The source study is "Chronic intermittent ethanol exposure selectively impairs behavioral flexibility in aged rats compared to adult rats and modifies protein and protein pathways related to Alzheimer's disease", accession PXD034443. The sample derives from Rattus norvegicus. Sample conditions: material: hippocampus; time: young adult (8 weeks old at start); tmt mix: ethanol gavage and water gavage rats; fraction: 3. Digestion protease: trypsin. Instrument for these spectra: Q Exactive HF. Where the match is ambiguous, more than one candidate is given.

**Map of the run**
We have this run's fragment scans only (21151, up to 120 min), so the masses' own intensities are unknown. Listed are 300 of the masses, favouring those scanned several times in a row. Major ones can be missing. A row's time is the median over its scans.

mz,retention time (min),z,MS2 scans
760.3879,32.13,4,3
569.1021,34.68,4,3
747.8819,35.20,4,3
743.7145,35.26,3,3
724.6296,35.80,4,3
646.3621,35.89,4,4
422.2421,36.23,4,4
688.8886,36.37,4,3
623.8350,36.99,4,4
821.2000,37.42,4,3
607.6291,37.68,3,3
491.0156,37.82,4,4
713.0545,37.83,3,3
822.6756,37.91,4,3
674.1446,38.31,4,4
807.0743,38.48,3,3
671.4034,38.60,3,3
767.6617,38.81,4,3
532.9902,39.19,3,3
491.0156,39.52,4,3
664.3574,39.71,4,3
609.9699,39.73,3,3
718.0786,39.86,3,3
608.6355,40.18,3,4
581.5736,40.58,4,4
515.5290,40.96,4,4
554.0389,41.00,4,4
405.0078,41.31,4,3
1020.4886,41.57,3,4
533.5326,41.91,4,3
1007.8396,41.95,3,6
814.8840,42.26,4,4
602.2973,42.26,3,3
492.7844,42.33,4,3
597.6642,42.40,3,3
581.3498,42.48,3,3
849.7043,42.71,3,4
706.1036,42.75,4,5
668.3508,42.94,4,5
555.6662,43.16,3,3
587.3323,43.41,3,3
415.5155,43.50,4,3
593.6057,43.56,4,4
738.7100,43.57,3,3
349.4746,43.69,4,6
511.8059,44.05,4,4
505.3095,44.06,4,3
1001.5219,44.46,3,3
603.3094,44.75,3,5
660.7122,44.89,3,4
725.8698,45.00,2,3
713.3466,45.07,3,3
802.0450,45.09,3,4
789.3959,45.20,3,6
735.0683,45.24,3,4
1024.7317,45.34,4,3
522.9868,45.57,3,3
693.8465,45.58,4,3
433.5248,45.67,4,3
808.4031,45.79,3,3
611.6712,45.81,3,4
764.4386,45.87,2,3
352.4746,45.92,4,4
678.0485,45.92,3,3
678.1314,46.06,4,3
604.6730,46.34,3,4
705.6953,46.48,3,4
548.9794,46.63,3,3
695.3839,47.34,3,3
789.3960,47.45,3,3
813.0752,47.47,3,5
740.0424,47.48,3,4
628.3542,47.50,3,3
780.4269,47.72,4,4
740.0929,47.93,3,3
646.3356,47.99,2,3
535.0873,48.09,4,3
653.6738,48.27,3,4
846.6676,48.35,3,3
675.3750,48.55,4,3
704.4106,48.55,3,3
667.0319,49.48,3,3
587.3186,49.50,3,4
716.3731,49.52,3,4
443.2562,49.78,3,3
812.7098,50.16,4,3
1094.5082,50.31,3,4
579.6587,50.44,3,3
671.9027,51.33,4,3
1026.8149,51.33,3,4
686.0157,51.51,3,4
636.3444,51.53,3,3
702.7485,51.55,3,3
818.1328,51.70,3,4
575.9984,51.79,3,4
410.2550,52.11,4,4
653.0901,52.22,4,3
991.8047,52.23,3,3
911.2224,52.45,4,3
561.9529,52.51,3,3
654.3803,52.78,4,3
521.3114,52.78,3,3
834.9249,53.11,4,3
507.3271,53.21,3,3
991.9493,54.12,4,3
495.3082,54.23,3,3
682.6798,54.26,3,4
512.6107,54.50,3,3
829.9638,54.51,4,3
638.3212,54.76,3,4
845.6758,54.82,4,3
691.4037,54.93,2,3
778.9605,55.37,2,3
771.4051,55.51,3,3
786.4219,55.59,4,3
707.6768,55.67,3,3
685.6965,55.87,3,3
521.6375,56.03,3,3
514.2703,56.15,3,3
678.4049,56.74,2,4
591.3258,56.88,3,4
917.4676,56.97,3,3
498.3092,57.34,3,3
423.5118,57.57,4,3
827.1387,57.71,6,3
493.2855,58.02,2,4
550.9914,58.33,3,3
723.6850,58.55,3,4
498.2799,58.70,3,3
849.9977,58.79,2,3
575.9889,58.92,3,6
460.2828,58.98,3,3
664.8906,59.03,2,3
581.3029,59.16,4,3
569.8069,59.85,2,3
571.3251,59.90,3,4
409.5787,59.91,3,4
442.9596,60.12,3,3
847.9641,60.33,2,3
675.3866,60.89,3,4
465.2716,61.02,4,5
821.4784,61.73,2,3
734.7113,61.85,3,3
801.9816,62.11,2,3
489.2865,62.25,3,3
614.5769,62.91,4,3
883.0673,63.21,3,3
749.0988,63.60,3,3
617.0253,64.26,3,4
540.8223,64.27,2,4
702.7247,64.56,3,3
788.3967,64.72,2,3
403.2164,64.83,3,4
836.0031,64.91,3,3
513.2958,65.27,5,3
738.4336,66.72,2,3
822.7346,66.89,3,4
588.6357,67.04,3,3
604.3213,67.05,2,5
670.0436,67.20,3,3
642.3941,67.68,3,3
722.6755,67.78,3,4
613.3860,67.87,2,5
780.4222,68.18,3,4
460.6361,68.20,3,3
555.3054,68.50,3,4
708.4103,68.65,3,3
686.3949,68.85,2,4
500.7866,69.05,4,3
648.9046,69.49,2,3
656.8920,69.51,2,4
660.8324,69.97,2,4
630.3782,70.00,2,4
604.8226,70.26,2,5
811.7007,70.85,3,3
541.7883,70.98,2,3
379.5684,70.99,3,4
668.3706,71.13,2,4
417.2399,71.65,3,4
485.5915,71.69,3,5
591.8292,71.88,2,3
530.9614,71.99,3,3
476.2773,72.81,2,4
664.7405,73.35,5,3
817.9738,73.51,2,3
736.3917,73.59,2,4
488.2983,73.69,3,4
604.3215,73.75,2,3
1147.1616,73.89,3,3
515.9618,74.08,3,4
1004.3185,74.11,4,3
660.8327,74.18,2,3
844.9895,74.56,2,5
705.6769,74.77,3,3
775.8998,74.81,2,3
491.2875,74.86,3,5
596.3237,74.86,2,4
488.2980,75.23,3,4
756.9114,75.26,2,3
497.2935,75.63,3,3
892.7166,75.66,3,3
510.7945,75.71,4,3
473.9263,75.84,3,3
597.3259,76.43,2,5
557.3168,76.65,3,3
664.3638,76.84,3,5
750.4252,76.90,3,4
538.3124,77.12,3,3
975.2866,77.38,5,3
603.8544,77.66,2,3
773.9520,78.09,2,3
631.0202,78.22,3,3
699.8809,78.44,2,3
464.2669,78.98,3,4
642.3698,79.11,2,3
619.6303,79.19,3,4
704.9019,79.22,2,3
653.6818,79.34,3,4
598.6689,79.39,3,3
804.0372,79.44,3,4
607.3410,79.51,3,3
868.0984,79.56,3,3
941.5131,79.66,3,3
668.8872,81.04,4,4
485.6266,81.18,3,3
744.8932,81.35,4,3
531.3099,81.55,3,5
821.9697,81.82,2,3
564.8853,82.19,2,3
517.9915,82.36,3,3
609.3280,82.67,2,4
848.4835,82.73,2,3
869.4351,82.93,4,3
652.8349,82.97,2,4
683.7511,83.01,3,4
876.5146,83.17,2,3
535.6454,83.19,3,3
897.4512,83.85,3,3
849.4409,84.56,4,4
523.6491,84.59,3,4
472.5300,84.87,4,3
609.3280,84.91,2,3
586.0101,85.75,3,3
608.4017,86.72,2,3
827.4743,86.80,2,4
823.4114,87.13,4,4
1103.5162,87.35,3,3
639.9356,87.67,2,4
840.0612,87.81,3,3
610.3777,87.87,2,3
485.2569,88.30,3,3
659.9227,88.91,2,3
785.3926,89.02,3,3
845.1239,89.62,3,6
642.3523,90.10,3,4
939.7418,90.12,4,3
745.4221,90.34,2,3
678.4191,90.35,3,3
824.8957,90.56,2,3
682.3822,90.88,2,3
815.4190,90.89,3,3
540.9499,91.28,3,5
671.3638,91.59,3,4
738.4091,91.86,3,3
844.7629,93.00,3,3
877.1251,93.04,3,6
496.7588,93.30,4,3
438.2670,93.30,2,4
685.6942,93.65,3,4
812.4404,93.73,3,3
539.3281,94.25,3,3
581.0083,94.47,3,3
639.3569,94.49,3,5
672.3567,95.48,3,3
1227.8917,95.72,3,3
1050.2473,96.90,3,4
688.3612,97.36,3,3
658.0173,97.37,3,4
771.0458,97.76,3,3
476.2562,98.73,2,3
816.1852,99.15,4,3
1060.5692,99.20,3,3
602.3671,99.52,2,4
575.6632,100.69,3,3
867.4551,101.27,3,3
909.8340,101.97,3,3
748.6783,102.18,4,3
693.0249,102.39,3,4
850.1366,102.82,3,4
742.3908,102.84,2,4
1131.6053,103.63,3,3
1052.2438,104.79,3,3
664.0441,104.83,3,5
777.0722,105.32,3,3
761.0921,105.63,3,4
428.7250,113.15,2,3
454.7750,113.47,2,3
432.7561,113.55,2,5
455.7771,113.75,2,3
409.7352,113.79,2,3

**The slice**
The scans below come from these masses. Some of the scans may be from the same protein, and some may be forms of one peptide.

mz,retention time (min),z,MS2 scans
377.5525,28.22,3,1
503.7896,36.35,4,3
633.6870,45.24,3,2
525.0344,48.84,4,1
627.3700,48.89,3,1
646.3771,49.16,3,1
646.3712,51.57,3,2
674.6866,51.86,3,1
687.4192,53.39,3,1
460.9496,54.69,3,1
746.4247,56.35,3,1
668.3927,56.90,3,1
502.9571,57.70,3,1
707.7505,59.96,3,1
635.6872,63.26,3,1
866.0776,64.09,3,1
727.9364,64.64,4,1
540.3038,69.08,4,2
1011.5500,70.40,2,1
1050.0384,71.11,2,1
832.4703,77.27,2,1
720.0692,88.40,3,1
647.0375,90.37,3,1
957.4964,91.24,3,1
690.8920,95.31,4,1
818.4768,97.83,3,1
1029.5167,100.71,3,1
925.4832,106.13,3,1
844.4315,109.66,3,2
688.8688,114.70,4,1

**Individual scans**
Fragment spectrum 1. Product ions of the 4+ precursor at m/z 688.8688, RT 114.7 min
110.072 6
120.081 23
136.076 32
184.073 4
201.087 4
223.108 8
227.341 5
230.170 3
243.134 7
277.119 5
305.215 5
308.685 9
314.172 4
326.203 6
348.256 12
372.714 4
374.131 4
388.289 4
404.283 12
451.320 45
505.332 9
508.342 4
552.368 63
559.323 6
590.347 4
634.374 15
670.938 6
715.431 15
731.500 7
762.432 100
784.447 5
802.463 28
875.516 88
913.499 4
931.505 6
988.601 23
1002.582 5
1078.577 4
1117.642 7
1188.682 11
Top hit: [+304.2071]-VTEQLIEAISNGDFESYTK[+304.2071] (0.99)
Protein: Calcium/calmodulin-dependent protein kinase type II subunit alpha (Camk2a, P11275)
Labelled peaks: 120.081 is imm. F | 136.076 is imm. Y | 201.087 is int(EA) | 243.134 is int(IE) | 277.119 is int(FE) | 305.215 is whole tag | 314.172 is int(IEA) | 374.131 is int(SNGD) | 404.283 is b1 | 451.320 is y1 | 505.332 is b2 | 552.368 is y2 | 634.374 is b3 | 715.431 is y3 | 762.432 is b4 | 784.447 is y4-H2O | 802.463 is y4 | 875.516 is b5 | 913.499 is y5-H2O | 931.505 is y5 | 988.601 is b6 | 1078.577 is y6 | 1117.642 is b7 | 1188.682 is b8

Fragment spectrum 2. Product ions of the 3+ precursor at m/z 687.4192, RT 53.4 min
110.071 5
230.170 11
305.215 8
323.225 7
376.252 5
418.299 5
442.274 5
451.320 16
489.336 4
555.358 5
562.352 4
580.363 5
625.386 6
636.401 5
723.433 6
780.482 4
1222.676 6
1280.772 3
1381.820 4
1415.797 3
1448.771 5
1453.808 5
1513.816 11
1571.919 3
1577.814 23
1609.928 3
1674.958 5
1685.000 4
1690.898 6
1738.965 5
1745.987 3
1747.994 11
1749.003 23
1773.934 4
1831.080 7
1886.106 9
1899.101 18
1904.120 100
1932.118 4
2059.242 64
Top hit: [+304.2071]-AITEK[+304.2071]ETVEK[+304.2071] (0.90)
Protein: Secretogranin-3 (Scg3, P47868)
Labelled peaks: 305.215 is whole tag | 376.252 is b1 | 451.320 is y1 | 489.336 is b2 | 562.352 is y2-H2O | 580.363 is y2 | 780.482 is y4 | 1280.772 is b6 | 1381.820 is b7 | 1571.919 is y8 | 1609.928 is b9 | 1685.000 is y9

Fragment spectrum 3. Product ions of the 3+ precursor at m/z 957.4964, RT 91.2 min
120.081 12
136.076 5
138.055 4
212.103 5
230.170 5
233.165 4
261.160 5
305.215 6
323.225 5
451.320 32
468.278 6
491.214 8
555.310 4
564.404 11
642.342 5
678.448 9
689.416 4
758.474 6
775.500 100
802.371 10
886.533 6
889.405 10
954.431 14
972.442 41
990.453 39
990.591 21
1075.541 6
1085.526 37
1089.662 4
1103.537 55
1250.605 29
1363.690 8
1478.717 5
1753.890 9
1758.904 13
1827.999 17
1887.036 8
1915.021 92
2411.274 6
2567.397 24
Top hit: [+304.2071]-YSSC[+57.0215]STIFLDDSTVSQPNLK[+304.2071] (0.99)
Protein: Similar to 5730405I09Rik protein (Predicted), isoform CRA_b (RGD1565969_predicted, A6KPN3)
Labelled peaks: 120.081 is imm. F | 136.076 is imm. Y | 212.103 is int(PN) | 233.165 is int(IF-CO) | 261.160 is int(IF) | 305.215 is whole tag | 451.320 is y1 | 468.278 is b1 | 491.214 is int(FLDD) | 555.310 is b2 | 564.404 is y2 | 642.342 is b3 | 678.448 is y3 | 758.474 is y4-NH3 | 775.500 is y4 | 802.371 is b4 | 886.533 is y5-NH3 | 889.405 is b5 | 972.442 is b6-H2O | 990.453 is b6 | 990.591 is y6 | 1075.541 is a7 | 1085.526 is b7-H2O | 1089.662 is y7 | 1103.537 is b7 | 1250.605 is b8 | 1363.690 is b9 | 1478.717 is b10

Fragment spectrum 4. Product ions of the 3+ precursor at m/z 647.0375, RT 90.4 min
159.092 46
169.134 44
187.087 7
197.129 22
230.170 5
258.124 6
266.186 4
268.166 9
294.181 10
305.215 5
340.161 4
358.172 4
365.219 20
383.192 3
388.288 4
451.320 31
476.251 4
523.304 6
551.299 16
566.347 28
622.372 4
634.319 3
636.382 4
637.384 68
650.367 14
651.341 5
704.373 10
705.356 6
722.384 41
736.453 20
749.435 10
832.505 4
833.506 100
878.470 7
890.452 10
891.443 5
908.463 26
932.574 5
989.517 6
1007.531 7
Top hit: QTQPPVAWVVPVADK[+304.2071] (0.99)
Protein: Epidermal growth factor receptor substrate 15-like 1 (Eps15l1, A0A8I6A726)
Labelled peaks: 159.092 is imm. W | 169.134 is int(PV-CO) | 197.129 is int(PV) | 258.124 is int(AW) | 268.166 is int(PVA) | 294.181 is int(PPV) | 305.215 is whole tag | 340.161 is b3-H2O | 358.172 is b3 | 365.219 is int(PPVA) | 383.192 is int(PVAD) | 451.320 is y1 | 551.299 is int(PPVAW) | 566.347 is y2 | 634.319 is b6-NH3 | 637.384 is y3 | 650.367 is int(PPVAWV) | 651.341 is b6 | 704.373 is b7-H2O | 705.356 is b7-NH3 | 722.384 is b7 | 736.453 is y4 | 833.506 is y5 | 890.452 is b8-H2O | 891.443 is b8-NH3 | 908.463 is b8 | 932.574 is y6 | 989.517 is b9-H2O | 1007.531 is b9

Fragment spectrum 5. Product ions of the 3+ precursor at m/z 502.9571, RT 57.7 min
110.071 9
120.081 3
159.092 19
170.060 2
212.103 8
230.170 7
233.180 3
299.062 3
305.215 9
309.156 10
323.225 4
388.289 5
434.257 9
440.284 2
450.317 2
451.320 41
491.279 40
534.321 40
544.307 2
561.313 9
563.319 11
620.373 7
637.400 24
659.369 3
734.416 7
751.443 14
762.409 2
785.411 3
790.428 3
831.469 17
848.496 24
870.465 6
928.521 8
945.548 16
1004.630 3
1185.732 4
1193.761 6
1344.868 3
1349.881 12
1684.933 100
Top hit: [+304.2071]-EGAPPNWK[+304.2071] (0.99)
Protein: Actin-like protein 6B (Actl6b, P86173)
Labelled peaks: 159.092 is imm. W | 212.103 is int(PN) | 305.215 is whole tag | 309.156 is int(PPN) | 434.257 is b1 | 451.320 is y1 | 491.279 is b2 | 534.321 is a3 | 544.307 is b3-H2O | 620.373 is y2-NH3 | 637.400 is y2 | 659.369 is b4 | 734.416 is y3-NH3 | 751.443 is y3 | 831.469 is y4-NH3 | 848.496 is y4 | 870.465 is b6 | 928.521 is y5-NH3 | 945.548 is y5

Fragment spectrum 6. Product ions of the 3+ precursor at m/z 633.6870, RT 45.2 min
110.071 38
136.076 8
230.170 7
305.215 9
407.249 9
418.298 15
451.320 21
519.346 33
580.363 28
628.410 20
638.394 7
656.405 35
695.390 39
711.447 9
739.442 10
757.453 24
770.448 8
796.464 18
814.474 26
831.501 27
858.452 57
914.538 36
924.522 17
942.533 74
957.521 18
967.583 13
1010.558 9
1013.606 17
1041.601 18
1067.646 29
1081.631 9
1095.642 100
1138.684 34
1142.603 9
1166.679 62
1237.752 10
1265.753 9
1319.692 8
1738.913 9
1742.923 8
Top hit: [+304.2071]-ITHTGQVYDEK[+304.2071] (0.99)
Protein: NADH dehydrogenase [ubiquinone] iron-sulfur protein 6, mitochondrial (Ndufs6, D3ZCZ9)
Labelled peaks: 110.071 is imm. H | 136.076 is imm. Y | 305.215 is whole tag | 418.298 is b1 | 451.320 is y1 | 519.346 is b2 | 580.363 is y2 | 628.410 is a3 | 638.394 is b3-H2O | 656.405 is b3 | 695.390 is y3 | 739.442 is b4-H2O | 757.453 is b4 | 796.464 is b5-H2O | 814.474 is b5 | 858.452 is y4 | 914.538 is a6 | 924.522 is b6-H2O | 942.533 is b6 | 957.521 is y5 | 1013.606 is a7 | 1041.601 is b7 | 1142.603 is y7 | 1319.692 is b9

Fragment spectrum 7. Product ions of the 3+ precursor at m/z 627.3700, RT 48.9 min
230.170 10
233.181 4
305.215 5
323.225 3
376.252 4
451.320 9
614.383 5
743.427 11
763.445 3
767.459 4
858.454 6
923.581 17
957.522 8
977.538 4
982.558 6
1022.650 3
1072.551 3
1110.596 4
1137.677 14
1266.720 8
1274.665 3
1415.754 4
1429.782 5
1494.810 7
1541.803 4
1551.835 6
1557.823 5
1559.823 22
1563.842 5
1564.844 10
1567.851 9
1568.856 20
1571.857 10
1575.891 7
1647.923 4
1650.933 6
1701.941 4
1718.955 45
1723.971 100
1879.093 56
Top hit: [+304.2071]-AK[+304.2071]DVDEYK[+304.2071] (0.99)
Protein: Pleckstrin and Sec7 domain containing 3 (Psd3, A0A8I5Y8H6)
Labelled peaks: 305.215 is whole tag | 376.252 is b1 | 451.320 is y1 | 614.383 is y2 | 743.427 is y3 | 858.454 is y4 | 923.581 is b3 | 957.522 is y5 | 1022.650 is b4 | 1072.551 is y6 | 1137.677 is b5 | 1266.720 is b6 | 1429.782 is b7

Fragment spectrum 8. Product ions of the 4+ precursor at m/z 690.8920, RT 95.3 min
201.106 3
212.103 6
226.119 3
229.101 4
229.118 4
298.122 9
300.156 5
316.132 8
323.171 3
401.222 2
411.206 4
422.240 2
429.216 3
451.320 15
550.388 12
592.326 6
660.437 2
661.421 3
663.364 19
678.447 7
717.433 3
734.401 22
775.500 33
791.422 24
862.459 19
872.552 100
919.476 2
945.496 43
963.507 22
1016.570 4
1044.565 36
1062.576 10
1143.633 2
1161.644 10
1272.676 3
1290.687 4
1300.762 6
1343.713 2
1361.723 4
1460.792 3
Top hit: [+304.2071]-GTEAAGATVVEAVPMSLPPQVK[+304.2071] (0.99)
Protein: Alpha-1-antiproteinase (Serpina1, P17475)
Labelled peaks: 201.106 is int(PM-CO) | 226.119 is int(PQ) | 229.101 is int(PM) | 229.118 is int(VE) | 298.122 is int(PMS-H2O) | 300.156 is int(VEA) | 316.132 is int(PMS) | 323.171 is int(PPQ) | 422.240 is int(PPQV) | 429.216 is int(PMSL) | 451.320 is y1 | 550.388 is y2 | 592.326 is b3 | 660.437 is y3-H2O | 661.421 is y3-NH3 | 663.364 is b4 | 678.447 is y3 | 734.401 is b5 | 775.500 is y4 | 791.422 is b6 | 862.459 is b7 | 872.552 is y5 | 945.496 is b8-H2O | 963.507 is b8 | 1044.565 is b9-H2O | 1062.576 is b9 | 1143.633 is b10-H2O | 1161.644 is b10 | 1272.676 is b11-H2O | 1290.687 is b11 | 1300.762 is y9 | 1343.713 is b12-H2O | 1361.723 is b12 | 1460.792 is b13

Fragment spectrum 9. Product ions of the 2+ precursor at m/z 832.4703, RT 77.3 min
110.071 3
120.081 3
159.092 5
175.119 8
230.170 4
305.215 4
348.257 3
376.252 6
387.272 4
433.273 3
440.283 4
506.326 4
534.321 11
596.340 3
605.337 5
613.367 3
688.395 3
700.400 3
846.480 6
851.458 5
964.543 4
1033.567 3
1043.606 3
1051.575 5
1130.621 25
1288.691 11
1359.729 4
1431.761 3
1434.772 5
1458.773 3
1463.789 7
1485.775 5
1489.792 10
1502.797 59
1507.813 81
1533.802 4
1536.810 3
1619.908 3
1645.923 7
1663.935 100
Top hit: [+304.2071]-AGTPGYLSPEVLR (0.99)
Protein: Calcium/calmodulin-dependent protein kinase type II subunit alpha (Camk2a, P11275) (or a close relative)
Labelled peaks: 175.119 is y1 | 305.215 is whole tag | 348.257 is a1 | 376.252 is b1 | 387.272 is y3 | 433.273 is b2 | 506.326 is a3 | 534.321 is b3 | 596.340 is y5-NH3 | 613.367 is y5 | 688.395 is b5 | 700.400 is y6 | 851.458 is b6 | 964.543 is b7 | 1033.567 is y9 | 1051.575 is b8 | 1130.621 is y10 | 1288.691 is y12 | 1663.935 is parent

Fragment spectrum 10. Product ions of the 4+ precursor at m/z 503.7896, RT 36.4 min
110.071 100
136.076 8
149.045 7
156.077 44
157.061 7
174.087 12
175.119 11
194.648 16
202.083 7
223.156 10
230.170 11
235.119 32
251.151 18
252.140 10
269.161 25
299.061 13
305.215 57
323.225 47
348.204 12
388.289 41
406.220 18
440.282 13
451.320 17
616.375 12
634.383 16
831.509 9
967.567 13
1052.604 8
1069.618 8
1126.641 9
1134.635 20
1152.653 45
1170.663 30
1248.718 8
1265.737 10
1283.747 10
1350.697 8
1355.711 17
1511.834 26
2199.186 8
Top hit: no peptide assigned

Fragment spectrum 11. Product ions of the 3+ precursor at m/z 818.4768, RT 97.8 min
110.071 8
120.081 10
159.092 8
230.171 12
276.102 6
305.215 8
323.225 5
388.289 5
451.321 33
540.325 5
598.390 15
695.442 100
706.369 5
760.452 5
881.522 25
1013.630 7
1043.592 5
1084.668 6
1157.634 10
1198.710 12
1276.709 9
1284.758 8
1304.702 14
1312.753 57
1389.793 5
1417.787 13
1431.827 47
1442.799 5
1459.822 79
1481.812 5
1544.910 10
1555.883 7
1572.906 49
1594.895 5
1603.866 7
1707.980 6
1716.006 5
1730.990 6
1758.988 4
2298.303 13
Top hit: [+304.2071]-FK[+304.2071]EANNFLWPFK[+304.2071] (0.99)
Protein: Large ribosomal subunit protein uL30 (Rpl7, P05426)
Labelled peaks: 120.081 is imm. F | 159.092 is imm. W | 305.215 is whole tag | 451.321 is y1 | 598.390 is y2 | 695.442 is y3 | 881.522 is y4 | 1013.630 is b3 | 1084.668 is b4 | 1198.710 is b5 | 1284.758 is a6 | 1312.753 is b6 | 1431.827 is a7 | 1442.799 is b7-NH3 | 1459.822 is b7 | 1544.910 is a8 | 1555.883 is b8-NH3 | 1572.906 is b8 | 1730.990 is a9 | 1758.988 is b9

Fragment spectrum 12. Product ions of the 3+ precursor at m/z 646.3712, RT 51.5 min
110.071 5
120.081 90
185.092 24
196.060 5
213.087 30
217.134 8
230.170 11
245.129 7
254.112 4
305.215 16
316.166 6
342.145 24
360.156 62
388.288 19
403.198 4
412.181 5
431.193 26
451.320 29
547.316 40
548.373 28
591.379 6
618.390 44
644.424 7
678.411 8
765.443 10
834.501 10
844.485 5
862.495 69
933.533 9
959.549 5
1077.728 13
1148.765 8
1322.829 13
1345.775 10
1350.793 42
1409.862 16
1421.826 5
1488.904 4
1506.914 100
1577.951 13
Top hit: DPFAPSSSAK[+304.2071]PPK[+304.2071] (0.99)
Protein: Epidermal growth factor receptor substrate 15-like 1 (Eps15l1, A0A8I6A726)
Labelled peaks: 120.081 is imm. F | 185.092 is a2 | 213.087 is b2 | 217.134 is int(PF-CO) | 245.129 is int(PF) | 305.215 is whole tag | 316.166 is int(PFA) | 342.145 is b3-H2O | 360.156 is b3 | 403.198 is a4 | 431.193 is b4 | 451.320 is y1 | 548.373 is y2 | 591.379 is int(SAK[+304.2071]) | 678.411 is int(SSAK[+304.2071]) | 862.495 is int(PSSSAK[+304.2071]) | 1077.728 is y4 | 1148.765 is y5 | 1322.829 is y7 | 1409.862 is y8 | 1488.904 is y9-H2O | 1506.914 is y9 | 1577.951 is y10

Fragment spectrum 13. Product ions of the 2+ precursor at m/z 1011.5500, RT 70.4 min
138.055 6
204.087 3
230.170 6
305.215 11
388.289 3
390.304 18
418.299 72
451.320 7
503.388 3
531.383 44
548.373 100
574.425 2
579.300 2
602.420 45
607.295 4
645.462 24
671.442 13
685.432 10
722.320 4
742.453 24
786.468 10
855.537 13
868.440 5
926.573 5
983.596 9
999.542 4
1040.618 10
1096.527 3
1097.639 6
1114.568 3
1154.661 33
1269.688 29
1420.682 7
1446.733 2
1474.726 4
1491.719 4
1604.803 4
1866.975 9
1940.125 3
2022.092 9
Top hit: [+304.2071]-IIAC[+47.9847]DGGGGALGHPK[+304.2071] (0.90)
Protein: NADH dehydrogenase [ubiquinone] iron-sulfur protein 6, mitochondrial (Ndufs6, D3ZCZ9)
Labelled peaks: 305.215 is whole tag | 390.304 is a1 | 418.299 is b1 | 451.320 is y1 | 503.388 is a2 | 531.383 is b2 | 548.373 is y2 | 574.425 is a3 | 602.420 is b3 | 685.432 is y3 | 742.453 is y4 | 855.537 is y5 | 868.440 is b5 | 926.573 is y6 | 983.596 is y7 | 1040.618 is y8 | 1096.527 is b9 | 1097.639 is y9 | 1154.661 is y10 | 1269.688 is y11 | 1420.682 is y12 | 1446.733 is a13 | 1474.726 is b13 | 1491.719 is y13 | 1604.803 is y14 | 2022.092 is parent

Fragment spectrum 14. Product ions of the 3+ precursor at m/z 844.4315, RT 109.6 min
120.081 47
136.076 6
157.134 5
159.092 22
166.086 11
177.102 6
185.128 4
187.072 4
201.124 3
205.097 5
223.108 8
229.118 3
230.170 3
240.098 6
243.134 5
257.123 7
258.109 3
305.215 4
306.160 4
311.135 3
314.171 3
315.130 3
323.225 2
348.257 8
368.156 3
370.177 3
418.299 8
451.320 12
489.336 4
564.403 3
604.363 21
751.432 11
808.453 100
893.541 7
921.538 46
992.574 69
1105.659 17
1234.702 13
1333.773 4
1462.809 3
Top hit: [+304.2071]-LADFGLAIEVEGEQQAWFGF (0.99)
Protein: Calcium/calmodulin-dependent protein kinase type II subunit alpha (Camk2a, P11275)
Labelled peaks: 120.081 is imm. F | 157.134 is int(LA-CO) | 159.092 is imm. W | 166.086 is y1 | 185.128 is int(LA) | 187.072 is int(AD) | 201.124 is int(EV-CO) | 205.097 is y2-H2O | 223.108 is y2 | 229.118 is int(EV) | 240.098 is int(EQ-H2O) | 243.134 is int(IE) | 257.123 is int(QQ) | 258.109 is int(EQ) | 305.215 is whole tag | 314.171 is int(AIE) | 315.130 is int(GEQ) | 370.177 is y3 | 418.299 is b1 | 489.336 is b2 | 604.363 is b3 | 751.432 is b4 | 808.453 is b5 | 893.541 is a6 | 921.538 is b6 | 992.574 is b7 | 1105.659 is b8 | 1234.702 is b9 | 1333.773 is b10 | 1462.809 is b11

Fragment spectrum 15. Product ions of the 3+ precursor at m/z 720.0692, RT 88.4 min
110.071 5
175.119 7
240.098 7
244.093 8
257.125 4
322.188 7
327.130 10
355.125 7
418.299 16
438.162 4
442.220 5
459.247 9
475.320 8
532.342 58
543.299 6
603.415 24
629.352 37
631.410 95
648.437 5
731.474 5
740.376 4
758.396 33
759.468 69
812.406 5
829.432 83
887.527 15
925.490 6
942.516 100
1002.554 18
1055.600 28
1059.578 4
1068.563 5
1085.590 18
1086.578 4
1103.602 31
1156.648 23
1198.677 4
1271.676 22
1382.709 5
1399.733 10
Top hit: [+304.2071]-IGGVQQDTILAEGLHFR (0.99)
Protein: Prohibitin-2 (Phb2, Q5XIH7)
Labelled peaks: 110.071 is imm. H | 175.119 is y1 | 244.093 is int(QD) | 257.125 is int(QQ) | 322.188 is y2 | 418.299 is b1 | 442.220 is y3-NH3 | 459.247 is y3 | 475.320 is b2 | 532.342 is b3 | 603.415 is a4 | 629.352 is y5 | 631.410 is b4 | 731.474 is a5 | 758.396 is y6 | 759.468 is b5 | 812.406 is y7-NH3 | 829.432 is y7 | 887.527 is b6 | 925.490 is y8-NH3 | 942.516 is y8 | 1002.554 is b7 | 1055.600 is y9 | 1085.590 is b8-H2O | 1086.578 is b8-NH3 | 1103.602 is b8 | 1156.648 is y10 | 1198.677 is b9-H2O | 1271.676 is y11 | 1382.709 is y12-NH3 | 1399.733 is y12

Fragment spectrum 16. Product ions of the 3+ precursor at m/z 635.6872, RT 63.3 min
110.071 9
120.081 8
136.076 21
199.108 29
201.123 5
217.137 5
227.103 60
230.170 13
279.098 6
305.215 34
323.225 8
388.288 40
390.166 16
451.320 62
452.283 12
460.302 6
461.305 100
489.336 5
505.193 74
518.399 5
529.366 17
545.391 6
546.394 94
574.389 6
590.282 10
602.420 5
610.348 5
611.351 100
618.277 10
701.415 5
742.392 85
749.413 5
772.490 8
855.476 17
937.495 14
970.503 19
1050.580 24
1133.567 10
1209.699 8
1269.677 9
Top hit: LK[+304.2071]PEYDIMC[+57.0215]K[+304.2071] (0.99)
Protein: Obg-like ATPase 1 (Ola1, A0JPJ7)
Labelled peaks: 136.076 is imm. Y | 199.108 is int(PE-CO) | 227.103 is int(PE) | 279.098 is int(YD) | 305.215 is whole tag | 390.166 is int(PEY) | 451.320 is y1 | 505.193 is int(PEYD) | 518.399 is a2 | 529.366 is b2-NH3 | 546.394 is b2 | 611.351 is y2 | 618.277 is int(PEYDI) | 742.392 is y3 | 772.490 is b4 | 855.476 is y4 | 970.503 is y5 | 1050.580 is b6 | 1133.567 is y6

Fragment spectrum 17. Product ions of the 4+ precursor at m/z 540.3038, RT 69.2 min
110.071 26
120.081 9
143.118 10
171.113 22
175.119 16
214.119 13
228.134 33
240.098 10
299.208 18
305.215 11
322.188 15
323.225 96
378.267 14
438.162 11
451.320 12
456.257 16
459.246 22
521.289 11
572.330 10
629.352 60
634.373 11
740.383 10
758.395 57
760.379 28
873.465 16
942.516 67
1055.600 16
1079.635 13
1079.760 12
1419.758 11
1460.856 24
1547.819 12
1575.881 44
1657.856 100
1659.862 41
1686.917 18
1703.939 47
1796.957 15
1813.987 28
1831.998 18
The same neutral mass as scan 15, at another charge, but 19 min earlier. The peaks in common include that scan's y1, y2, y3, y5, y6, y8 and y9.
Top hit: [+304.2071]-IGGVQQDTILAEGLHFR (0.99)
Protein: Prohibitin-2 (Phb2, Q5XIH7)
Labelled peaks: 110.071 is imm. H | 120.081 is imm. F | 175.119 is y1 | 214.119 is int(GGV) | 305.215 is whole tag | 322.188 is y2 | 459.246 is y3 | 572.330 is y4 | 629.352 is y5 | 740.383 is y6-H2O | 758.395 is y6 | 942.516 is y8 | 1055.600 is y9

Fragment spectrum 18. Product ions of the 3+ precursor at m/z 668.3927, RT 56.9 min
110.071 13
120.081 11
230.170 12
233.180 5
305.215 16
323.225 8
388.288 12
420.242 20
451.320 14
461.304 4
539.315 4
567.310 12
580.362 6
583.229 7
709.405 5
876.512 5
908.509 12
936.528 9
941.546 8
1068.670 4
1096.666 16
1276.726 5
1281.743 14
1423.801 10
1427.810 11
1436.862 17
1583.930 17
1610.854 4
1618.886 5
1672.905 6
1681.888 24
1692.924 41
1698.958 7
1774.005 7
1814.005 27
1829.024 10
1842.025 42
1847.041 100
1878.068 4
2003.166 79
Top hit: [+304.2071]-DFPK[+304.2071]PTEEK[+304.2071] (0.99)
Protein: ubiquitinyl hydrolase 1 (Usp38, D3Z8K5)
Labelled peaks: 120.081 is imm. F | 305.215 is whole tag | 420.242 is b1 | 451.320 is y1 | 539.315 is a2 | 567.310 is b2 | 580.362 is y2 | 709.405 is y3 | 1068.670 is a4 | 1096.666 is b4 | 1423.801 is b7 | 1436.862 is y7 | 1583.930 is y8 | 2003.166 is parent

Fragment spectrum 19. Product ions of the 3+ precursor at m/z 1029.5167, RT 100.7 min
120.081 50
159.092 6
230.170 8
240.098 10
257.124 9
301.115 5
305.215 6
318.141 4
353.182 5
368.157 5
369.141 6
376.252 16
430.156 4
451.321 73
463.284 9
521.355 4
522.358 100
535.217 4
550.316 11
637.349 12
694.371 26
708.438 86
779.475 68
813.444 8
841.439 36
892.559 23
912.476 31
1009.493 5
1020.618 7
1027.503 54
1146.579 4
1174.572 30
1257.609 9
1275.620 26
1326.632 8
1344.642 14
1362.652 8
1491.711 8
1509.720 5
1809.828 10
Top hit: [+304.2071]-ASSSGFADFTSFGNEEQQLAWAK[+304.2071] (0.99)
Protein: Epidermal growth factor receptor substrate 15-like 1 (Eps15l1, A0A8I6A726)
Labelled peaks: 120.081 is imm. F | 159.092 is imm. W | 257.124 is int(QQ) | 301.115 is int(GNE) | 305.215 is whole tag | 376.252 is b1 | 430.156 is int(GNEE) | 451.321 is y1 | 463.284 is b2 | 522.358 is y2 | 550.316 is b3 | 637.349 is b4 | 694.371 is b5 | 708.438 is y3 | 779.475 is y4 | 813.444 is a6 | 841.439 is b6 | 892.559 is y5 | 912.476 is b7 | 1009.493 is b8-H2O | 1020.618 is y6 | 1027.503 is b8 | 1146.579 is a9 | 1174.572 is b9 | 1257.609 is b10-H2O | 1275.620 is b10 | 1344.642 is b11-H2O | 1362.652 is b11 | 1491.711 is b12-H2O | 1509.720 is b12 | 1809.828 is b15

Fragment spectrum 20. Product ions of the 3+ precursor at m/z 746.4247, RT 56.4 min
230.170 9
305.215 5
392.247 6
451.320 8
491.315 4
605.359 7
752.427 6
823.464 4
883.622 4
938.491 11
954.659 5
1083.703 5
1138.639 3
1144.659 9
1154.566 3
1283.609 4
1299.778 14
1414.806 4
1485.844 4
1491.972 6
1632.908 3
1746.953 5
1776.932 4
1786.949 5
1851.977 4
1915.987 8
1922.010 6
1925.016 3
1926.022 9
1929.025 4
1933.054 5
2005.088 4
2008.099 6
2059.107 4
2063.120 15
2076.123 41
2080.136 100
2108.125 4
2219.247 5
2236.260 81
Top hit: [+304.2071]-SVNFADSEEAK[+304.2071]K[+304.2071] (0.99)
Protein: Alpha-1-antiproteinase (Serpina1, P17475)
Labelled peaks: 305.215 is whole tag | 392.247 is b1 | 451.320 is y1 | 491.315 is b2 | 605.359 is b3 | 752.427 is b4 | 823.464 is b5 | 883.622 is y2 | 938.491 is b6 | 954.659 is y3 | 1083.703 is y4 | 1154.566 is b8 | 1283.609 is b9 | 1299.778 is y6 | 1414.806 is y7 | 1485.844 is y8 | 1632.908 is y9 | 1746.953 is y10 | 1786.949 is b11

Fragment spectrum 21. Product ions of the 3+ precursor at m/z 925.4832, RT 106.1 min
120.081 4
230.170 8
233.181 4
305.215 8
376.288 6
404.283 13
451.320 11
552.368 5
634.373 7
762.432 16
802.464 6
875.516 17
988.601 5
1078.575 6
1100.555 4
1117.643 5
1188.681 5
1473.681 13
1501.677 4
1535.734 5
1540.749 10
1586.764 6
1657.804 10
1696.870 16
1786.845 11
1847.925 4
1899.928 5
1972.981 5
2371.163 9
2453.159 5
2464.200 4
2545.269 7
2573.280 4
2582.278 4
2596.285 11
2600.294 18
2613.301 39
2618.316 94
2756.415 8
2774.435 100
Relative to scan 1, the neutral mass is about 21.98 Da heavier. Recurring here: scan 1's b5, b6, b7, b8, y1, y2, y4 and y6.
Top hit: [+304.2071]-VTEQLIEAISNGDFESYTK[+304.2071] plus a sodium ion in place of a proton (+21.982 Da), site not determined (0.90)
Protein: Calcium/calmodulin-dependent protein kinase type II subunit alpha (Camk2a, P11275)
Labelled peaks: 120.081 is imm. F | 305.215 is whole tag | 376.288 is a1 | 404.283 is b1 | 451.320 is y1 | 552.368 is y2 | 634.373 is b3 | 762.432 is b4 | 802.464 is y4 | 875.516 is b5 | 988.601 is b6 | 1078.575 is y6 | 1117.643 is b7 | 1188.681 is b8 | 1473.681 is y10 | 1586.764 is y11 | 1657.804 is y12 | 1696.870 is b13 | 1786.845 is y13 | 1899.928 is y14 | 1972.981 is b15 | 2371.163 is y18 | 2774.435 is parent

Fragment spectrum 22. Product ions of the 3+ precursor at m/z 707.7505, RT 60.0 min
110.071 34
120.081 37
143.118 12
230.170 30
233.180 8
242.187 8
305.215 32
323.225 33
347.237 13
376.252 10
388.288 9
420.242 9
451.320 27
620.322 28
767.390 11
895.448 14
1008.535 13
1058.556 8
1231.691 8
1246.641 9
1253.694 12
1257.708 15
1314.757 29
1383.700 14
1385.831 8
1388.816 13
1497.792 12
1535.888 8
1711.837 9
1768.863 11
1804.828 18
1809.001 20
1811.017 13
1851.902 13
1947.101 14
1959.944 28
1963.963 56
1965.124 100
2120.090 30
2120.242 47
Top hit: [+304.2071]-AITEEEK[+304.2071]NFK[+304.2071] (0.60)
Protein: Large ribosomal subunit protein eL13 (Rpl13, P41123), if the peptide is right
Labelled peaks: 120.081 is imm. F | 305.215 is whole tag | 376.252 is b1 | 451.320 is y1

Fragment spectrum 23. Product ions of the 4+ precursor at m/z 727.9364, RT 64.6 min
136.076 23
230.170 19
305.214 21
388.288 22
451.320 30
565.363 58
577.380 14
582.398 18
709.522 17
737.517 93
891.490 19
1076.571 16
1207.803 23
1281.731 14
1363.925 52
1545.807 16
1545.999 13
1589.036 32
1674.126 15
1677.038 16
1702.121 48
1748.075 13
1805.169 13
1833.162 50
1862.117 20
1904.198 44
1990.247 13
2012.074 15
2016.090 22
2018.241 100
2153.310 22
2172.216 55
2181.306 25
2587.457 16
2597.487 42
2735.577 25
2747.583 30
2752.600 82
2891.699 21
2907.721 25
Top hit: [+304.2071]-K[+304.2071]PPK[+304.2071]PQLMANYYNK[+304.2071] (0.99)
Protein: Eukaryotic translation initiation factor 3 subunit A (Eif3a, Q1JU68)
Labelled peaks: 136.076 is imm. Y | 305.214 is whole tag | 451.320 is y1 | 565.363 is y2 | 709.522 is a1 | 737.517 is b1 | 891.490 is y4 | 1076.571 is y6 | 1363.925 is b4 | 1545.807 is y10 | 1589.036 is b6 | 1674.126 is a7 | 1702.121 is b7 | 1805.169 is a8 | 1833.162 is b8 | 1904.198 is b9 | 1990.247 is a10 | 2018.241 is b10 | 2153.310 is a11 | 2172.216 is y13 | 2181.306 is b11

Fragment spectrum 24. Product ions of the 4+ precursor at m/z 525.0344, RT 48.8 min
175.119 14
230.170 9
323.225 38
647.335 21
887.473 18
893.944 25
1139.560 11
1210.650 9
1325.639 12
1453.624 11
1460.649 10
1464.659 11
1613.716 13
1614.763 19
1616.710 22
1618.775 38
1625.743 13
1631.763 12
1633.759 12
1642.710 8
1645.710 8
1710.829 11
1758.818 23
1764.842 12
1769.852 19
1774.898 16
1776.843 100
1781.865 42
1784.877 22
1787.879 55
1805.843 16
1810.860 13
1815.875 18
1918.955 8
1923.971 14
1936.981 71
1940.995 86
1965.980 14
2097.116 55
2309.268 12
Top hit: no confident match

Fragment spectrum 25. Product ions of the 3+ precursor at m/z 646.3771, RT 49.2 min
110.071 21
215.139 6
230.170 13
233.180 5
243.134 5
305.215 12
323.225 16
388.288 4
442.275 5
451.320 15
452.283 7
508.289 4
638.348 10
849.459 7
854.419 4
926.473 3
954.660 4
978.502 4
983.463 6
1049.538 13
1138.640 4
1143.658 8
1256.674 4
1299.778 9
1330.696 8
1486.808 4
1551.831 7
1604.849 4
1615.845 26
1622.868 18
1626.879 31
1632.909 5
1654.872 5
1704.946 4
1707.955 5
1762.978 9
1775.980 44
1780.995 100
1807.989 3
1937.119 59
Relative to scan 20, the neutral mass is about 300.14 Da lighter. The peaks in common include scan 20's y1, y3 and y6. Shifted by that mass: that scan's b4 to 452.283 (b1 here), b6 to 638.348 (b3 here), b8 to 854.419 (b5 here), b9 to 983.463 (b6 here), b11 to 1486.808 (b8 here).
Top hit: [+304.2071]-FADSEEAK[+304.2071]K[+304.2071] (0.75)
Protein: Alpha-1-antiproteinase (Serpina1, P17475), if the peptide is right
Labelled peaks: 305.215 is whole tag | 451.320 is y1 | 452.283 is b1 | 638.348 is b3 | 854.419 is b5 | 954.660 is y3 | 983.463 is b6 | 1299.778 is y6 | 1486.808 is b8 | 1937.119 is parent

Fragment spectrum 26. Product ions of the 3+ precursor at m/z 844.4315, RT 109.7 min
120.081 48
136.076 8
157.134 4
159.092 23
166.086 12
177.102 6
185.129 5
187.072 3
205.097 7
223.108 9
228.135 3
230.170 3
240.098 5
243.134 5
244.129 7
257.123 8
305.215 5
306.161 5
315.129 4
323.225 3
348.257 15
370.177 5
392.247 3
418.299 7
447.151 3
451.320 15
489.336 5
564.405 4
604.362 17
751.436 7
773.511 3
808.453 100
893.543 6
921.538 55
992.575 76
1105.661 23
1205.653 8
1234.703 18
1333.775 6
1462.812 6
The same precursor as scan 14 and at about the same time. Shared peaks include scan 14's b7, b8, b9, b10, b11, y1, y2 and y3.
Top hit: [+304.2071]-LADFGLAIEVEGEQQAWFGF (0.99)
Protein: Calcium/calmodulin-dependent protein kinase type II subunit alpha (Camk2a, P11275)
Labelled peaks: 120.081 is imm. F | 157.134 is int(LA-CO) | 159.092 is imm. W | 166.086 is y1 | 185.129 is int(LA) | 187.072 is int(AD) | 205.097 is y2-H2O | 223.108 is y2 | 243.134 is int(IE) | 257.123 is int(QQ) | 305.215 is whole tag | 315.129 is int(GEQ) | 370.177 is y3 | 418.299 is b1 | 489.336 is b2 | 604.362 is b3 | 751.436 is b4 | 808.453 is b5 | 893.543 is a6 | 921.538 is b6 | 992.575 is b7 | 1105.661 is b8 | 1234.703 is b9 | 1333.775 is b10 | 1462.812 is b11

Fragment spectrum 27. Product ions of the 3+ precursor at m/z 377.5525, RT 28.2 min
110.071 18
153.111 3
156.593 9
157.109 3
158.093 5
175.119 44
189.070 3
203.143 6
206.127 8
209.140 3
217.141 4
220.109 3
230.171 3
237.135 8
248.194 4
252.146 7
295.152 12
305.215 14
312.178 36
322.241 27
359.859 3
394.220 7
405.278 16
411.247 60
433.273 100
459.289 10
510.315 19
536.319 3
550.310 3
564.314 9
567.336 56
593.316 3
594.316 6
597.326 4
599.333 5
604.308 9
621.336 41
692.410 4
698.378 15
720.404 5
Top hit: [+304.2071]-QMGVVHR (0.99)
Protein: Calcium/calmodulin-dependent protein kinase type II subunit alpha (Camk2a, P11275) (or a close relative)
Labelled peaks: 110.071 is imm. H | 156.593 is y2++ | 157.109 is y1-H2O | 158.093 is y1-NH3 | 175.119 is y1 | 189.070 is int(MG) | 206.127 is y3++ | 209.140 is int(VH-CO) | 237.135 is int(VH) | 295.152 is y2-NH3 | 305.215 is whole tag | 312.178 is y2 | 394.220 is y3-NH3 | 405.278 is a1 | 411.247 is y3 | 433.273 is b1 | 510.315 is y4 | 536.319 is a2 | 550.310 is y5-NH3 | 564.314 is b2 | 567.336 is y5 | 604.308 is b3-NH3 | 621.336 is b3 | 692.410 is a4 | 698.378 is y6 | 720.404 is b4

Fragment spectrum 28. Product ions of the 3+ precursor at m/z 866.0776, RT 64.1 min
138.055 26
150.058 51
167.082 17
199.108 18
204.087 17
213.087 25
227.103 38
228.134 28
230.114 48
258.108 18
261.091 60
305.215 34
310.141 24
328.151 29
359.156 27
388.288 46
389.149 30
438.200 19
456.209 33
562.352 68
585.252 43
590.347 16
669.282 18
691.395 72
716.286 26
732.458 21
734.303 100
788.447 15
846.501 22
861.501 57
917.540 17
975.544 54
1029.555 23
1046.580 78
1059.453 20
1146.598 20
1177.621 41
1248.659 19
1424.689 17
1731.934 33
Top hit: LNEGNSAMANGIEK[+304.2071]EPETQEM (0.90)
Protein: Septin-9 (Septin9, Q9QZR6)
Labelled peaks: 150.058 is y1 | 228.134 is b2 | 261.091 is y2-H2O | 305.215 is whole tag | 310.141 is int(PET-H2O) | 328.151 is int(PET) | 359.156 is int(ETQ) | 389.149 is y3-H2O | 456.209 is int(PETQ) | 585.252 is int(PETQE) | 669.282 is b7-NH3 | 691.395 is int(EK[+304.2071]E) | 716.286 is y6-H2O | 732.458 is int(GIEK[+304.2071]) | 734.303 is y6 | 788.447 is int(EK[+304.2071]EP) | 1059.453 is b11 | 1424.689 is y9

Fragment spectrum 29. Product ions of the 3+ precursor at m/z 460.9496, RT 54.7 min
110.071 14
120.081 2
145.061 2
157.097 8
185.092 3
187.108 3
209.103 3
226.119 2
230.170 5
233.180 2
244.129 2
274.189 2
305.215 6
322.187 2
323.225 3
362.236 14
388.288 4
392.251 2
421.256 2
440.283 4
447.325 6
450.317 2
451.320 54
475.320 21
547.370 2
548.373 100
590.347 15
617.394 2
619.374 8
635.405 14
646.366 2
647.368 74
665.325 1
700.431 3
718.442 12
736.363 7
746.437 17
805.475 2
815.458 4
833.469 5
Top hit: [+304.2071]-GIN[+0.9840]GVSPK[+304.2071] (0.99)
Protein: Large ribosomal subunit protein uL30 (Rpl7, P05426)
Labelled peaks: 157.097 is int(GV) | 185.092 is int(SP) | 187.108 is int(VS) | 226.119 is int(GVS-H2O) | 244.129 is int(GVS) | 305.215 is whole tag | 362.236 is b1 | 447.325 is a2 | 451.320 is y1 | 475.320 is b2 | 548.373 is y2 | 590.347 is b3 | 617.394 is y3-H2O | 619.374 is a4 | 635.405 is y3 | 647.368 is b4 | 718.442 is a5 | 746.437 is b5 | 805.475 is a6 | 815.458 is b6-H2O | 833.469 is b6

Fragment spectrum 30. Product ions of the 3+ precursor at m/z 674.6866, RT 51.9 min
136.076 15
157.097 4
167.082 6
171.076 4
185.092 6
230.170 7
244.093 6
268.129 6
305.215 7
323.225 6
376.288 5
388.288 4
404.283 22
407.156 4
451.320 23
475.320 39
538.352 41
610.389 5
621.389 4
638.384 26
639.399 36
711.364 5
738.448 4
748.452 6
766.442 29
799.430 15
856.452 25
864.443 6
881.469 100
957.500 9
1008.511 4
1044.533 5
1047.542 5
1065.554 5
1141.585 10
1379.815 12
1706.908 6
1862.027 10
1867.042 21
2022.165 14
Top hit: [+304.2071]-VAYQDPSTGC[+57.0215]TSK[+304.2071] (0.99)
Protein: Ras and Rab interactor 1 (Rin1, P97680)
Labelled peaks: 136.076 is imm. Y | 157.097 is int(PS-CO) | 167.082 is int(PS-H2O) | 185.092 is int(PS) | 244.093 is int(QD) | 305.215 is whole tag | 376.288 is a1 | 404.283 is b1 | 407.156 is int(YQD) | 451.320 is y1 | 475.320 is b2 | 538.352 is y2 | 610.389 is a3 | 621.389 is y3-H2O | 638.384 is b3 | 639.399 is y3 | 738.448 is a4 | 766.442 is b4 | 799.430 is y4 | 856.452 is y5 | 864.443 is b5-NH3 | 881.469 is b5 | 957.500 is y6 | 1044.533 is y7 | 1047.542 is b7-H2O | 1065.554 is b7 | 1141.585 is y8

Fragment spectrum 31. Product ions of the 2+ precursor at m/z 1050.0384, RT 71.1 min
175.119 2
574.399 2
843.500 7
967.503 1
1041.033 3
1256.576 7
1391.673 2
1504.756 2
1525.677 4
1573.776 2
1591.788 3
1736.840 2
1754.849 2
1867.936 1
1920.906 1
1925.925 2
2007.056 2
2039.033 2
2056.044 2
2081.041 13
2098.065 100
Top hit: [+304.2071]-LRPGDC[+57.0215]EVC[+57.0215]ISYLGR (0.99)
Protein: Mesencephalic astrocyte-derived neurotrophic factor (Manf, P0C5H9)
Labelled peaks: 175.119 is y1 | 574.399 is b2 | 843.500 is b5 | 967.503 is y8 | 1041.033 is parent-H2O++ | 1256.576 is y10 | 1391.673 is b9 | 1504.756 is b10 | 1525.677 is y13 | 1573.776 is b11-H2O | 1591.788 is b11 | 1736.840 is b12-H2O | 1754.849 is b12 | 1867.936 is b13

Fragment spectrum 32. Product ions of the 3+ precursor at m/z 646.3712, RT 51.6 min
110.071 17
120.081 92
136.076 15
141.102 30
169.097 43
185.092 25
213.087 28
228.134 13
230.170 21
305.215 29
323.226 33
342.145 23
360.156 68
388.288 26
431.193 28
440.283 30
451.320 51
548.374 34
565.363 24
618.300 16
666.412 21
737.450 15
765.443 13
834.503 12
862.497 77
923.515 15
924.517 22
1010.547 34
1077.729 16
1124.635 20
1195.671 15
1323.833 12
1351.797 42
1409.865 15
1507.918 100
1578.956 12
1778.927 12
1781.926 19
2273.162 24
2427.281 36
The same precursor as scan 12 and at about the same time. Recurring here: scan 12's b2, b3, b4, y1, y2, y4 and y8.
Top hit: DPFAPSSSAK[+304.2071]PPK[+304.2071] (0.99)
Protein: Epidermal growth factor receptor substrate 15-like 1 (Eps15l1, A0A8I6A726)
Labelled peaks: 120.081 is imm. F | 185.092 is a2 | 213.087 is b2 | 305.215 is whole tag | 342.145 is b3-H2O | 360.156 is b3 | 431.193 is b4 | 451.320 is y1 | 548.374 is y2 | 862.497 is int(PSSSAK[+304.2071]) | 1077.729 is y4 | 1409.865 is y8

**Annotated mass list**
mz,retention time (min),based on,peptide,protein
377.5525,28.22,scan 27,[+304.2071]-QMGVVHR,Camk2a (or a close relative)
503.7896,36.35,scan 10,unknown,-
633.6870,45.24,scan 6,[+304.2071]-ITHTGQVYDEK[+304.2071],Ndufs6
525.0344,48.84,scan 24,unknown,-
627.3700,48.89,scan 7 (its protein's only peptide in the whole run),[+304.2071]-AK[+304.2071]DVDEYK[+304.2071],Psd3 (rests on one peptide)
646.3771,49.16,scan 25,[+304.2071]-FADSEEAK[+304.2071]K[+304.2071] (uncertain),"Serpina1, if the peptide is right"
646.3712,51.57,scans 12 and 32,DPFAPSSSAK[+304.2071]PPK[+304.2071],Eps15l1
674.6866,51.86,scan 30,[+304.2071]-VAYQDPSTGC[+57.0215]TSK[+304.2071],Rin1
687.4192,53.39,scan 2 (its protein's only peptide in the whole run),[+304.2071]-AITEK[+304.2071]ETVEK[+304.2071],Scg3 (rests on one peptide)
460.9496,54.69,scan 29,[+304.2071]-GIN[+0.9840]GVSPK[+304.2071],Rpl7
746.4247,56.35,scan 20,[+304.2071]-SVNFADSEEAK[+304.2071]K[+304.2071],Serpina1
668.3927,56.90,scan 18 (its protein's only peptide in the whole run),[+304.2071]-DFPK[+304.2071]PTEEK[+304.2071],Usp38 (rests on one peptide)
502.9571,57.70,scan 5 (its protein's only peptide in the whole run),[+304.2071]-EGAPPNWK[+304.2071],Actl6b (rests on one peptide)
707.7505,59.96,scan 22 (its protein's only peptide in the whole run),[+304.2071]-AITEEEK[+304.2071]NFK[+304.2071] (uncertain),"Rpl13, if the peptide is right (rests on one peptide)"
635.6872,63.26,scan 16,LK[+304.2071]PEYDIMC[+57.0215]K[+304.2071],Ola1
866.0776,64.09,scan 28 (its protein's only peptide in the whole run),LNEGNSAMANGIEK[+304.2071]EPETQEM,Septin9 (rests on one peptide)
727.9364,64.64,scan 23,[+304.2071]-K[+304.2071]PPK[+304.2071]PQLMANYYNK[+304.2071],Eif3a
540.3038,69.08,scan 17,[+304.2071]-IGGVQQDTILAEGLHFR,Phb2
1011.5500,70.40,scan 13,[+304.2071]-IIAC[+47.9847]DGGGGALGHPK[+304.2071],Ndufs6
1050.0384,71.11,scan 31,[+304.2071]-LRPGDC[+57.0215]EVC[+57.0215]ISYLGR,Manf
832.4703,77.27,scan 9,[+304.2071]-AGTPGYLSPEVLR,Camk2a (or a close relative)
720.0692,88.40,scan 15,[+304.2071]-IGGVQQDTILAEGLHFR,Phb2
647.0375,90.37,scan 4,QTQPPVAWVVPVADK[+304.2071],Eps15l1
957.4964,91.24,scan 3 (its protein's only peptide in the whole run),[+304.2071]-YSSC[+57.0215]STIFLDDSTVSQPNLK[+304.2071],"Similar to 5730405I09Rik protein (Predicted), isoform CRA_b (A6KPN3) (rests on one peptide)"
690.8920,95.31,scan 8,[+304.2071]-GTEAAGATVVEAVPMSLPPQVK[+304.2071],Serpina1
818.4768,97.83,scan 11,[+304.2071]-FK[+304.2071]EANNFLWPFK[+304.2071],Rpl7
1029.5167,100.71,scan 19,[+304.2071]-ASSSGFADFTSFGNEEQQLAWAK[+304.2071],Eps15l1
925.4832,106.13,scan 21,[+304.2071]-VTEQLIEAISNGDFESYTK[+304.2071] with a sodium ion in place of a proton (+21.982 Da) (unlocalised),Camk2a
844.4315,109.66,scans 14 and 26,[+304.2071]-LADFGLAIEVEGEQQAWFGF,Camk2a
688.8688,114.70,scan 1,[+304.2071]-VTEQLIEAISNGDFESYTK[+304.2071],Camk2a

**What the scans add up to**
- Scans 1, 9, 14, 21, 26 and 27: 4 peptides of Calcium/calmodulin-dependent protein kinase type II subunit alpha (Camk2a, P11275). These scans cover residues 128-134, 154-186 and 353-371 of its 478 residues. 2 of the peptides could also come from a close relative.
- Scans 4, 12, 19 and 32: 3 peptides of Epidermal growth factor receptor substrate 15-like 1 (Eps15l1, A0A8I6A726). These scans cover residues 262-276 and 855-890 of its 925 residues.
- Scans 6 and 13: 2 peptides of NADH dehydrogenase [ubiquinone] iron-sulfur protein 6, mitochondrial (Ndufs6, D3ZCZ9). These scans cover residues 31-41 and 76-90 of its 116 residues.
- Scans 8 and 20: 2 peptides of Alpha-1-antiproteinase (Serpina1, P17475). These scans cover residues 162-173 and 362-383 of its 411 residues. Scan 25 may belong here too.
- Scans 11 and 29: 2 peptides of Large ribosomal subunit protein uL30 (Rpl7, P05426). These scans cover residues 109-116 and 213-224 of its 260 residues.